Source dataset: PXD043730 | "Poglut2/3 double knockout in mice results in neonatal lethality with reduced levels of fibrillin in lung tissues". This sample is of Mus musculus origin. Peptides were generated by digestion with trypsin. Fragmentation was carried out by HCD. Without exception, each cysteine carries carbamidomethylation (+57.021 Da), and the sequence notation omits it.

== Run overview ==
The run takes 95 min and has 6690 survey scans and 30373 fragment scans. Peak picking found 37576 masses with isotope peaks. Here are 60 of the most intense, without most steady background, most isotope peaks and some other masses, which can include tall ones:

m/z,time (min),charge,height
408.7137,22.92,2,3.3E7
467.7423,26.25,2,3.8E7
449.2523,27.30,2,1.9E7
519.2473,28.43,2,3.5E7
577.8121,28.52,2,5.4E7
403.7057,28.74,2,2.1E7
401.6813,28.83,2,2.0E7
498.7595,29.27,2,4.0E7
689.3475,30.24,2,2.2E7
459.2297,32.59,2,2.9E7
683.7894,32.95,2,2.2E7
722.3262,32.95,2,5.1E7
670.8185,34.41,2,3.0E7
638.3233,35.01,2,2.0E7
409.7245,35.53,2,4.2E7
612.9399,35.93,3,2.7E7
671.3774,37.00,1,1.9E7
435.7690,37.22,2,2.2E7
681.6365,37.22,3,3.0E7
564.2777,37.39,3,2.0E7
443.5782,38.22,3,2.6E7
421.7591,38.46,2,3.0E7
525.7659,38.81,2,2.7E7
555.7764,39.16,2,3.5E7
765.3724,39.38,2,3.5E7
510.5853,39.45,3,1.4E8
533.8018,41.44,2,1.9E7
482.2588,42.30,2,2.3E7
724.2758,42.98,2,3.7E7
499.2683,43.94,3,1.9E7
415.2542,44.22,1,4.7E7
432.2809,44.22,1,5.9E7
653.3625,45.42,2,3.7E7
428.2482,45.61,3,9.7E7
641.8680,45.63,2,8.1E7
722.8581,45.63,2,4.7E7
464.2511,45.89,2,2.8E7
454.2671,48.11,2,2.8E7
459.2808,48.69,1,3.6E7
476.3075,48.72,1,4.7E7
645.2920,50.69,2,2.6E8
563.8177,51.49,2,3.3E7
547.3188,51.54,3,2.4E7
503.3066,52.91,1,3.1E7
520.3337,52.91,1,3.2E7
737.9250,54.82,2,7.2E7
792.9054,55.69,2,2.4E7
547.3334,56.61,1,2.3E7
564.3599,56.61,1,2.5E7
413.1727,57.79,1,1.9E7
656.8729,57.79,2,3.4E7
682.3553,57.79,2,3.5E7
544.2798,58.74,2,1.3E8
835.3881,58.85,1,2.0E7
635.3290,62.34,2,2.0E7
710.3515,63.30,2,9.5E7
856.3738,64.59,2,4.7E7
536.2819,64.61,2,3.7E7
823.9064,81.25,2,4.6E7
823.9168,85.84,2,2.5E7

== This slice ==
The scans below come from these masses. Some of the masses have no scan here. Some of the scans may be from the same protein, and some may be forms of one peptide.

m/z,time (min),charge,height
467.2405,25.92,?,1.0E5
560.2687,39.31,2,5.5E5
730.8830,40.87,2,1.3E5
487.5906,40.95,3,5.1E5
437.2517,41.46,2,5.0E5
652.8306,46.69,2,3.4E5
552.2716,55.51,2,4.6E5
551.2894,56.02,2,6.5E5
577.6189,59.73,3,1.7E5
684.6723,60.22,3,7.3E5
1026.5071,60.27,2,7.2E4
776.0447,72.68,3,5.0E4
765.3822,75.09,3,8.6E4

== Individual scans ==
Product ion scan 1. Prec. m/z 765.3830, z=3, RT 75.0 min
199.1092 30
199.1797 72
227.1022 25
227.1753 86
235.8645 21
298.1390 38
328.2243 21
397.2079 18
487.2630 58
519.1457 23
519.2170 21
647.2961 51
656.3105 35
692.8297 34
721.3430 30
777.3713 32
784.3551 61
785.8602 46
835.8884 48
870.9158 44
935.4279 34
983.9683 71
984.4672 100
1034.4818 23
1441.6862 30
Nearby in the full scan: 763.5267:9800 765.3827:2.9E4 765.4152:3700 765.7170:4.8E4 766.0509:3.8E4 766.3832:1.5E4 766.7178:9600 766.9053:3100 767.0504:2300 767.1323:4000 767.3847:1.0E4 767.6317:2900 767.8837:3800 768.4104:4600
Sequence: LLTPEAVEGWSDLVHCPSQR 0.99
Source protein: Divergent protein kinase domain 2A (Dipk2a, Q3USZ8)
Labelled peaks: 487.2630: y4; 647.2961: y5; 784.3551: y6; 692.8297: y11²⁺; 1441.6862: y12; 721.3430: y12²⁺; 785.8602: y13²⁺; 870.9158: y15²⁺; 935.4279: y16²⁺; 983.9683: y17²⁺; 656.3105: y17³⁺; 1034.4818: y18²⁺; 227.1753: b2; 328.2243: b3; 199.1797: a2; 199.1092: int. TP; 227.1022: int. PE; 298.1390: int. PEA; 397.2079: int. PEAV; 984.4672: y17²⁺ isotope

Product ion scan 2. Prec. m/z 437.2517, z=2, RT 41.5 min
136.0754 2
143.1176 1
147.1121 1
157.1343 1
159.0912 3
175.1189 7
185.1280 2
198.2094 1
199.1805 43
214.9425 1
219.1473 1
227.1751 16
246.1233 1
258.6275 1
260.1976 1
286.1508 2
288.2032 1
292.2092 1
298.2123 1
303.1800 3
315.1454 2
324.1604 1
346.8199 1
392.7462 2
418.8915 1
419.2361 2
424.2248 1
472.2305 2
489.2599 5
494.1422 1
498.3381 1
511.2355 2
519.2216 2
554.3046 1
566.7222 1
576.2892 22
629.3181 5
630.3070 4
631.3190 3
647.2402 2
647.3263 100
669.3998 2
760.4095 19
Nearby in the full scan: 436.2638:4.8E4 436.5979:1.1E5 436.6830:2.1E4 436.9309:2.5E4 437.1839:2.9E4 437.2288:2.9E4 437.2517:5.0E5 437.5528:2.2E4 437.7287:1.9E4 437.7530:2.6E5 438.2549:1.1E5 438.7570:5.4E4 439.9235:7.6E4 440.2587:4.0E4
Sequence: LLASWQR 0.99
Source protein: Divergent protein kinase domain 2A (Dipk2a, Q3USZ8) (or a close relative)
Labelled peaks: 175.1189: y1; 303.1800: y2; 489.2599: y3; 576.2892: y4; 647.3263: y5; 760.4095: y6; 227.1751: b2; 298.2123: b3; 286.1508: y2-NH3; 472.2305: y3-NH3; 629.3181: y5-H2O; 199.1805: a2; 157.1343: int. LA-CO; 185.1280: int. LA; 315.1454: int. WQ; 159.0912: immonium W

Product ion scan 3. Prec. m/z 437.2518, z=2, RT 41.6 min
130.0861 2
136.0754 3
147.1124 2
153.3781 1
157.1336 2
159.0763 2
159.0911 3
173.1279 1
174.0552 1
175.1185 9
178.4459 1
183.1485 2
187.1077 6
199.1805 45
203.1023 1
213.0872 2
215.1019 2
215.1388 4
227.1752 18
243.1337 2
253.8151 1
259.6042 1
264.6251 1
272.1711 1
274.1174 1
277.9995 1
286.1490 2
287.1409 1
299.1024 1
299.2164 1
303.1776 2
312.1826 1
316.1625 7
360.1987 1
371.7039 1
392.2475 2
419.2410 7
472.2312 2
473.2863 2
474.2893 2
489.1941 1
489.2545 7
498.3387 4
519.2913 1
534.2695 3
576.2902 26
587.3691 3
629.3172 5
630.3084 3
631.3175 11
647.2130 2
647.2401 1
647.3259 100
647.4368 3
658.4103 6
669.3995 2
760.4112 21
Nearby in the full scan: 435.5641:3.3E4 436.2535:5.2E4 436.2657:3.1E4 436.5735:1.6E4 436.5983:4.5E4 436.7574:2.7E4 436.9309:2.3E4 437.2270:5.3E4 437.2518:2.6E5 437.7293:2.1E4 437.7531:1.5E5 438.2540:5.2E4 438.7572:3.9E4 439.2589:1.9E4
The same precursor as scan 2 and at about the same time. Recurring here: that scan's b2, y1, y2, y3, y4, y5 and y6.
Sequence: LLASWQR 0.99
Source protein: Divergent protein kinase domain 2A (Dipk2a, Q3USZ8) (or a close relative)
Labelled peaks: 175.1185: y1; 303.1776: y2; 489.2545: y3; 576.2902: y4; 647.3259: y5; 760.4112: y6; 227.1752: b2; 286.1490: y2-NH3; 472.2312: y3-NH3; 629.3172: y5-H2O; 371.7039: y6-H2O²⁺; 199.1805: a2; 159.0763: int. AS; 274.1174: int. SW; 159.0911: immonium W

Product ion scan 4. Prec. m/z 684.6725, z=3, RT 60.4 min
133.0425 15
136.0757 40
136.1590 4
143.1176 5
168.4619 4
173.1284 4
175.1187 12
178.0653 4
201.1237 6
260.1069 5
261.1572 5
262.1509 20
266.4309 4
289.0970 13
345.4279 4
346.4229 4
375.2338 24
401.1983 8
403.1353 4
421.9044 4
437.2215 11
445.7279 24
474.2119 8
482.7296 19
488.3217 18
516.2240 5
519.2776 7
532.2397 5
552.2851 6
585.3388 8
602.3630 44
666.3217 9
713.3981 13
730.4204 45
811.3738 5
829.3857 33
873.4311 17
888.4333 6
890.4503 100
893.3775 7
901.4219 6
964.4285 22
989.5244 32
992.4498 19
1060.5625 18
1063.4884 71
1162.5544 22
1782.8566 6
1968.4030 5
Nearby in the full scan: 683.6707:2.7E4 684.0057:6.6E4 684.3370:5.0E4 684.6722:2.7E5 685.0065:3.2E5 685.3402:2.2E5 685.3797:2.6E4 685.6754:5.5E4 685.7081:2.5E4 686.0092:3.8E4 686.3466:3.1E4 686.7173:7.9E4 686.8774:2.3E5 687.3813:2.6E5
Sequence: VTVDHNYYAVCQNLLSR 0.99
Source protein: Divergent protein kinase domain 2A (Dipk2a, Q3USZ8)
Labelled peaks: 175.1187: y1; 262.1509: y2; 375.2338: y3; 488.3217: y4; 602.3630: y5; 730.4204: y6; 890.4503: y7; 445.7279: y7²⁺; 989.5244: y8; 1060.5625: y9; 201.1237: b2; 552.2851: b5; 666.3217: b6; 829.3857: b7; 992.4498: b8; 1063.4884: b9; 532.2397: b9²⁺; 1162.5544: b10; 585.3388: y5-NH3; 713.3981: y6-NH3; 873.4311: y7-NH3; 437.2215: y7-NH3²⁺; 811.3738: b7-H2O; 173.1284: a2; 260.1069: int. VC; 289.0970: int. CQ; 516.2240: int. CQNL; 133.0425: immonium C(cam); 136.0757: immonium Y

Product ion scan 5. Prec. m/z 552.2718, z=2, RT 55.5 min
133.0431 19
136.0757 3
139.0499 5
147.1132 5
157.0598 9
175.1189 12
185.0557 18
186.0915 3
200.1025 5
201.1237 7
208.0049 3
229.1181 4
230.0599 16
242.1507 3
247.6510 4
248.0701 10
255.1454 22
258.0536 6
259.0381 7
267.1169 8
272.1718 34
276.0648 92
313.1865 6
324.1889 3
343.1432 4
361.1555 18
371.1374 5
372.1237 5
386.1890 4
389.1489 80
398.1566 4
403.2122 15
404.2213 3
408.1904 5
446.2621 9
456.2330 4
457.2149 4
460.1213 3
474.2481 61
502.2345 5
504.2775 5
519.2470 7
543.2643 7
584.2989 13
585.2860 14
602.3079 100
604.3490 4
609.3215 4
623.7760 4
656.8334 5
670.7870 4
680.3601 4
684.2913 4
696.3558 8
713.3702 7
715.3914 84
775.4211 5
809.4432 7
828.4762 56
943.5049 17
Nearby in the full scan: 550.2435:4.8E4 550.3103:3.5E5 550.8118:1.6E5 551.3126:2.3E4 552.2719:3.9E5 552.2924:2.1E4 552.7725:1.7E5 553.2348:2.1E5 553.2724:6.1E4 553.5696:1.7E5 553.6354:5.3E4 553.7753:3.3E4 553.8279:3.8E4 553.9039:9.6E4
Sequence: CDLLQAMPR 0.99
Source protein: Divergent protein kinase domain 2A (Dipk2a, Q3USZ8)
Labelled peaks: 175.1189: y1; 272.1718: y2; 403.2122: y3; 474.2481: y4; 602.3079: y5; 715.3914: y6; 828.4762: y7; 943.5049: y8; 276.0648: b2; 389.1489: b3; 502.2345: b4; 255.1454: y2-NH3; 386.1890: y3-NH3; 229.1181: y4-NH3²⁺; 585.2860: y5-NH3; 258.0536: b2-H2O; 371.1374: b3-H2O; 133.0431: a1; 248.0701: a2; 361.1555: a3; 543.2643: parent-H2O²⁺; 200.1025: int. QA; 242.1507: int. LQ; 313.1865: int. LQA

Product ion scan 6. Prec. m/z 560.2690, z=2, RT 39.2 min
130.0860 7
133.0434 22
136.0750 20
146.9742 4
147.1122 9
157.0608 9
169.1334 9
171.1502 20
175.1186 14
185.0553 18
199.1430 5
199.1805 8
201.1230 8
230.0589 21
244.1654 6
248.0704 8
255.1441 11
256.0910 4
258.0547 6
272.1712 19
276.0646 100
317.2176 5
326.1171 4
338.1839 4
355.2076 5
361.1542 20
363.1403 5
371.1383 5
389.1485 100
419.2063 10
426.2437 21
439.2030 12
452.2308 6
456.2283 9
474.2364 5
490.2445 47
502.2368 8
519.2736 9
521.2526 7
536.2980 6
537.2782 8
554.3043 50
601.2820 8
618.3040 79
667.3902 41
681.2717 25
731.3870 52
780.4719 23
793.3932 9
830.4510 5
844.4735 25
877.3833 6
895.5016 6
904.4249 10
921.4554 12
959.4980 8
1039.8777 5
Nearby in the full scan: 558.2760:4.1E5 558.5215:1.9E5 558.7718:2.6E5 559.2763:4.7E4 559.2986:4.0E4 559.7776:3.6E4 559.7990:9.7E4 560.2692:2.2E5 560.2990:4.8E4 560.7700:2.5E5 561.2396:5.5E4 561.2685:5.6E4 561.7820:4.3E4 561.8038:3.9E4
Compared with scan 5, the neutral mass is about 15.99 Da heavier. Recurring here: that scan's b2, b3, b4, y1 and y2. Shifted by that mass: that scan's y3 to 419.2063, y4 to 490.2445, y5 to 618.3040, y6 to 731.3870, y7 to 844.4735.
Sequence: CDLLQAM(+15.99)PR 0.99
Source protein: Divergent protein kinase domain 2A (Dipk2a, Q3USZ8)
Labelled peaks: 175.1186: y1; 272.1712: y2; 419.2063: y3; 490.2445: y4; 618.3040: y5; 731.3870: y6; 844.4735: y7; 959.4980: y8; 276.0646: b2; 389.1485: b3; 502.2368: b4; 255.1441: y2-NH3; 355.2076: y3-CH4SO; 426.2437: y4-CH4SO; 554.3043: y5-CH4SO; 601.2820: y5-NH3; 667.3902: y6-CH4SO; 780.4719: y7-CH4SO; 895.5016: y8-CH4SO; 258.0547: b2-H2O; 371.1383: b3-H2O; 133.0434: a1; 248.0704: a2; 361.1542: a3; 474.2364: a4

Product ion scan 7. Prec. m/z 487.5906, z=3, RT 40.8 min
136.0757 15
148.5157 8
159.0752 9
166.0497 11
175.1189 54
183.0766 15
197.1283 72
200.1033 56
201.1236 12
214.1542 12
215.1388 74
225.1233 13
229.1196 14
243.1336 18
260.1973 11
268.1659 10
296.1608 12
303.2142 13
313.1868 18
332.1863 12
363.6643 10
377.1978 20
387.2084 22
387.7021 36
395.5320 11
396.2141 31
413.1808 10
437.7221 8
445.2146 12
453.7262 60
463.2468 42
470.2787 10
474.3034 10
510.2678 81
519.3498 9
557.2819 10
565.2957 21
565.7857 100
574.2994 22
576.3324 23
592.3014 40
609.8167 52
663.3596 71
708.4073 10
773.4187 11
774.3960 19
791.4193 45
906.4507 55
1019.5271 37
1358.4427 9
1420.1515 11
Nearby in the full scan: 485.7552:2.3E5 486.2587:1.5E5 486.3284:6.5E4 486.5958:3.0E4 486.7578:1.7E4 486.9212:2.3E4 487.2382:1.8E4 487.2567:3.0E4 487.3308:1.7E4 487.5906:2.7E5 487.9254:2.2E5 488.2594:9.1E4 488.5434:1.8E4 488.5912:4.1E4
Sequence: ELAQLDQSICKR 0.99
Source protein: Divergent protein kinase domain 2A (Dipk2a, Q3USZ8)
Labelled peaks: 175.1189: y1; 303.2142: y2; 463.2468: y3; 576.3324: y4; 663.3596: y5; 332.1863: y5²⁺; 791.4193: y6; 396.2141: y6²⁺; 906.4507: y7; 453.7262: y7²⁺; 1019.5271: y8; 510.2678: y8²⁺; 574.2994: y9²⁺; 609.8167: y10²⁺; 243.1336: b2; 773.4187: y6-H2O; 774.3960: y6-NH3; 387.2084: y6-H2O²⁺; 387.7021: y6-NH3²⁺; 445.2146: y7-NH3²⁺; 565.2957: y9-H2O²⁺; 565.7857: y9-NH3²⁺; 225.1233: b2-H2O; 296.1608: b3-H2O; 215.1388: a2; 200.1033: int. AQ; 201.1236: int. SI; 229.1196: int. LD; 313.1868: int. LAQ

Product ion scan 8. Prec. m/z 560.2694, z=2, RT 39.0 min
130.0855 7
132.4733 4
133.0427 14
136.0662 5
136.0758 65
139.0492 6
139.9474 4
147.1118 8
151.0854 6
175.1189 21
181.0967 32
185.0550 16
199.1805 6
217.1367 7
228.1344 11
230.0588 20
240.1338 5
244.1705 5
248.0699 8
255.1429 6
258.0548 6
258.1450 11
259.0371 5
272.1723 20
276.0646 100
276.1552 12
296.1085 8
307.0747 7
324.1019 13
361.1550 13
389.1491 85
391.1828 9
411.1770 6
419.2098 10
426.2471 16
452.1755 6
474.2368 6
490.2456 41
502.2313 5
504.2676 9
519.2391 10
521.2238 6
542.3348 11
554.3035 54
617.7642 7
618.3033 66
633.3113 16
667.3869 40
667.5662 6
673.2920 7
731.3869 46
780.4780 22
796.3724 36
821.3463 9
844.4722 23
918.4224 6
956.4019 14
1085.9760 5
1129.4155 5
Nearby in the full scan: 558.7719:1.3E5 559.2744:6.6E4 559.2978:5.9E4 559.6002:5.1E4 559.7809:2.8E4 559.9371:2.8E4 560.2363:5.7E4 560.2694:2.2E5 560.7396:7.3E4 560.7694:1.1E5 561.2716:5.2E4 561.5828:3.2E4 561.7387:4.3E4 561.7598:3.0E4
Same precursor as scan 6 and at about the same time. Recurring here: scan 6's b4, y1, y2, y3, y4, y5, y6 and y7.
Sequence: CDLLQAM(+15.99)PR 0.99
Source protein: Divergent protein kinase domain 2A (Dipk2a, Q3USZ8)
Labelled peaks: 175.1189: y1; 272.1723: y2; 419.2098: y3; 490.2456: y4; 618.3033: y5; 731.3869: y6; 844.4722: y7; 276.0646: b2; 389.1491: b3; 502.2313: b4; 255.1429: y2-NH3; 426.2471: y4-CH4SO; 554.3035: y5-CH4SO; 667.3869: y6-CH4SO; 780.4780: y7-CH4SO; 258.0548: b2-H2O; 133.0427: a1; 248.0699: a2; 361.1550: a3; 474.2368: a4

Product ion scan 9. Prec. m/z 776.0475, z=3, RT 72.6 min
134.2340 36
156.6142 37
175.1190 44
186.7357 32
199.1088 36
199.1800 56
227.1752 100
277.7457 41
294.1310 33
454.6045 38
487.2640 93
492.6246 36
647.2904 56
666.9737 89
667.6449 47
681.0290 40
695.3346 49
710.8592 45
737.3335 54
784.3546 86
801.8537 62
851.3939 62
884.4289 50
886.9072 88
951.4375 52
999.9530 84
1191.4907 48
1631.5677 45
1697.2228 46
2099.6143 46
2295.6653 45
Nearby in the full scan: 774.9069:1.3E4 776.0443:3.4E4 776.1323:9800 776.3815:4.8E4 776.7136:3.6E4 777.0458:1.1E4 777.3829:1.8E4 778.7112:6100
Relative to scan 1, this peptide measures about 31.99 Da heavier. Shared peaks include that scan's b2, y4, y5 and y6. Moved by the same mass, divided by the ion's charge: scan 1's y12²⁺ to 737.3335, y13²⁺ to 801.8537, y15²⁺ to 886.9072, y16²⁺ to 951.4375, y17²⁺ to 999.9530.
Sequence: LLTPEAVEGW(+31.99)SDLVHCPSQR 0.80
Source protein: Divergent protein kinase domain 2A (Dipk2a, Q3USZ8), if the peptide is right
Labelled peaks: 175.1190: y1; 487.2640: y4; 647.2904: y5; 784.3546: y6; 737.3335: y12²⁺; 801.8537: y13²⁺; 851.3939: y14²⁺; 886.9072: y15²⁺; 951.4375: y16²⁺; 999.9530: y17²⁺; 666.9737: y17³⁺; 227.1752: b2; 199.1800: a2; 199.1088: int. TP

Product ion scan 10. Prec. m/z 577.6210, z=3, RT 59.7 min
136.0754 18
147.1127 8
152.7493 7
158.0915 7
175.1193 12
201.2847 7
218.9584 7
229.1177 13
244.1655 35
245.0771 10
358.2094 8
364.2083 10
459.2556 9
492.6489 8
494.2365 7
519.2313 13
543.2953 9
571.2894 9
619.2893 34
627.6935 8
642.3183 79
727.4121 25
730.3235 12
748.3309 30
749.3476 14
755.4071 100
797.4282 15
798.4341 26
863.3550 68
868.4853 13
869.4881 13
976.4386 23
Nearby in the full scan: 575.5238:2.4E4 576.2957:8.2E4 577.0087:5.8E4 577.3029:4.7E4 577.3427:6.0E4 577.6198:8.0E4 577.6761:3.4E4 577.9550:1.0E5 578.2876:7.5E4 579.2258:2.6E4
Sequence: DGRLEALLDECTNPK 0.99
Source protein: Divergent protein kinase domain 2A (Dipk2a, Q3USZ8)
Labelled peaks: 147.1127: y1; 244.1655: y2; 358.2094: y3; 459.2556: y4; 619.2893: y5; 748.3309: y6; 863.3550: y7; 976.4386: y8; 571.2894: b5; 642.3183: b6; 755.4071: b7; 868.4853: b8; 730.3235: y6-H2O; 727.4121: a7; 229.1177: int. LD; 245.0771: int. DE; 869.4881: b8 isotope

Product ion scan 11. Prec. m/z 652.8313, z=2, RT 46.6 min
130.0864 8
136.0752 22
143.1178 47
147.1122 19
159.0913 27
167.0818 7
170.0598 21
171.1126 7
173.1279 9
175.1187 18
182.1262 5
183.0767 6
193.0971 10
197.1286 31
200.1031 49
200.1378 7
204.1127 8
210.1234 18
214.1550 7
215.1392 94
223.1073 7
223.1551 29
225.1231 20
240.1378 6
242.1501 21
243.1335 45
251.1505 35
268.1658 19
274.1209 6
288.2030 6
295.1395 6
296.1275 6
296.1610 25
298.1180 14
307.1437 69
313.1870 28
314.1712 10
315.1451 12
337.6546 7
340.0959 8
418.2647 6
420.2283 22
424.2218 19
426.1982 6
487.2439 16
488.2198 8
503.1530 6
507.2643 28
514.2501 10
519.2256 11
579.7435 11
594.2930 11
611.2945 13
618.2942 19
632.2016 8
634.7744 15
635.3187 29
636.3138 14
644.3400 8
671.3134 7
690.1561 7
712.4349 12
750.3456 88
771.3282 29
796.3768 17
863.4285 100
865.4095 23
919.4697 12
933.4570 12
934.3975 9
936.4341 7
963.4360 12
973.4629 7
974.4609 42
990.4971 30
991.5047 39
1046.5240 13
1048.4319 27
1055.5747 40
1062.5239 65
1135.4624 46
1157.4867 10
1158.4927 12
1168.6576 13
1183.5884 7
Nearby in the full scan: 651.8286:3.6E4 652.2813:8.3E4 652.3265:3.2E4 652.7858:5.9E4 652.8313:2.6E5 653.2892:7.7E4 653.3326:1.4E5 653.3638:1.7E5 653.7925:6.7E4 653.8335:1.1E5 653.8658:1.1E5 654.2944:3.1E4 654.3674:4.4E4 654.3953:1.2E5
Compared with scan 7, the neutral mass is about 156.10 Da lighter. Shared peaks include that scan's b2. Moved by the same mass: that scan's y2 to 147.1122 (y1 here), y3 to 307.1437 (y2 here), y4 to 420.2283 (y3 here), y5 to 507.2643 (y4 here), y6 to 635.3187 (y5 here).
Sequence: ELAQLDQSICK 0.99
Source protein: Divergent protein kinase domain 2A (Dipk2a, Q3USZ8)
Labelled peaks: 147.1122: y1; 307.1437: y2; 420.2283: y3; 507.2643: y4; 635.3187: y5; 750.3456: y6; 863.4285: y7; 1062.5239: y9; 243.1335: b2; 314.1712: b3; 130.0864: y1-NH3; 618.2942: y5-NH3; 974.4609: y8-NH3; 487.2439: y8-H2O²⁺; 225.1231: b2-H2O; 296.1610: b3-H2O; 424.2218: b4-H2O; 215.1392: a2; 200.1031: int. AQ; 214.1550: int. QL-CO; 242.1501: int. QL; 274.1209: int. IC; 313.1870: int. LAQ

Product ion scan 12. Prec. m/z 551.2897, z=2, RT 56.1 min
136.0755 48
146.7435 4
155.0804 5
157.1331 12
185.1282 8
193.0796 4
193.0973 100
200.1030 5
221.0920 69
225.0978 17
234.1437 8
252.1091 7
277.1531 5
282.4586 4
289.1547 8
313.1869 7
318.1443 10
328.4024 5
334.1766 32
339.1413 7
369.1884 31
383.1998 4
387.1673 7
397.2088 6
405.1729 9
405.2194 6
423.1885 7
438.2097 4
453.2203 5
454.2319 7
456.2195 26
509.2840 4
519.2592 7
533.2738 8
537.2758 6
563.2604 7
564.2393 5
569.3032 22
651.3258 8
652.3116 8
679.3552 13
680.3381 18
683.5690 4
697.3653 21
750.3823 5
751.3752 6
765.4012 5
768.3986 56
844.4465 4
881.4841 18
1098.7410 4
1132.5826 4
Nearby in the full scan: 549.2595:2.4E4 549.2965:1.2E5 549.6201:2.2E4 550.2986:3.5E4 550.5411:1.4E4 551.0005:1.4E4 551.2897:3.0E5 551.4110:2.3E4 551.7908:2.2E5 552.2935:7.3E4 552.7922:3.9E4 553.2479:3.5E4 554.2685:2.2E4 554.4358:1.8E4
Sequence: GYLAQLSHNV 0.99
Source protein: Divergent protein kinase domain 2A (Dipk2a, Q3USZ8)
Labelled peaks: 369.1884: y3; 456.2195: y4; 569.3032: y5; 697.3653: y6; 768.3986: y7; 881.4841: y8; 221.0920: b2; 334.1766: b3; 405.2194: b4; 533.2738: b5; 438.2097: y4-H2O; 679.3552: y6-H2O; 680.3381: y6-NH3; 750.3823: y7-H2O; 751.3752: y7-NH3; 193.0973: a2; 157.1331: int. LA-CO; 185.1282: int. LA; 200.1030: int. AQ; 225.0978: int. SH; 252.1091: int. HN; 277.1531: int. YL; 313.1869: int. LAQ; 339.1413: int. SHN; 136.0755: immonium Y

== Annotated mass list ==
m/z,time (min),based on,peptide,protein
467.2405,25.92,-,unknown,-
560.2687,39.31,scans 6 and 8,CDLLQAM(+15.99)PR,Dipk2a
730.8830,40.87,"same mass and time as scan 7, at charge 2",ELAQLDQSICKR,Dipk2a
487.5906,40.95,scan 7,ELAQLDQSICKR,Dipk2a
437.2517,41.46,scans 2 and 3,LLASWQR,Dipk2a (or a close relative)
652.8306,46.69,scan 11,ELAQLDQSICK,Dipk2a
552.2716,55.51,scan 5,CDLLQAMPR,Dipk2a
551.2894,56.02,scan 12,GYLAQLSHNV,Dipk2a
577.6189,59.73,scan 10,DGRLEALLDECTNPK,Dipk2a
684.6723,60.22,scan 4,VTVDHNYYAVCQNLLSR,Dipk2a
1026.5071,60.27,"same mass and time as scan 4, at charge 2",VTVDHNYYAVCQNLLSR,Dipk2a
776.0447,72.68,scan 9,LLTPEAVEGW(+31.99)SDLVHCPSQR (uncertain),"Dipk2a, if the peptide is right"
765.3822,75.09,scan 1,LLTPEAVEGWSDLVHCPSQR,Dipk2a

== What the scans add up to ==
- Scans 1, 2, 3, 4, 5, 6, 7, 8, 10, 11 and 12: 8 peptides of Divergent protein kinase domain 2A (Dipk2a, Q3USZ8). These scans cover residues 35-41, 117-128, 135-143, 155-174, 354-370, 392-406 and 420-429 of its 430 residues. 1 of the peptides could also come from a close relative. Scan 9 may belong here too.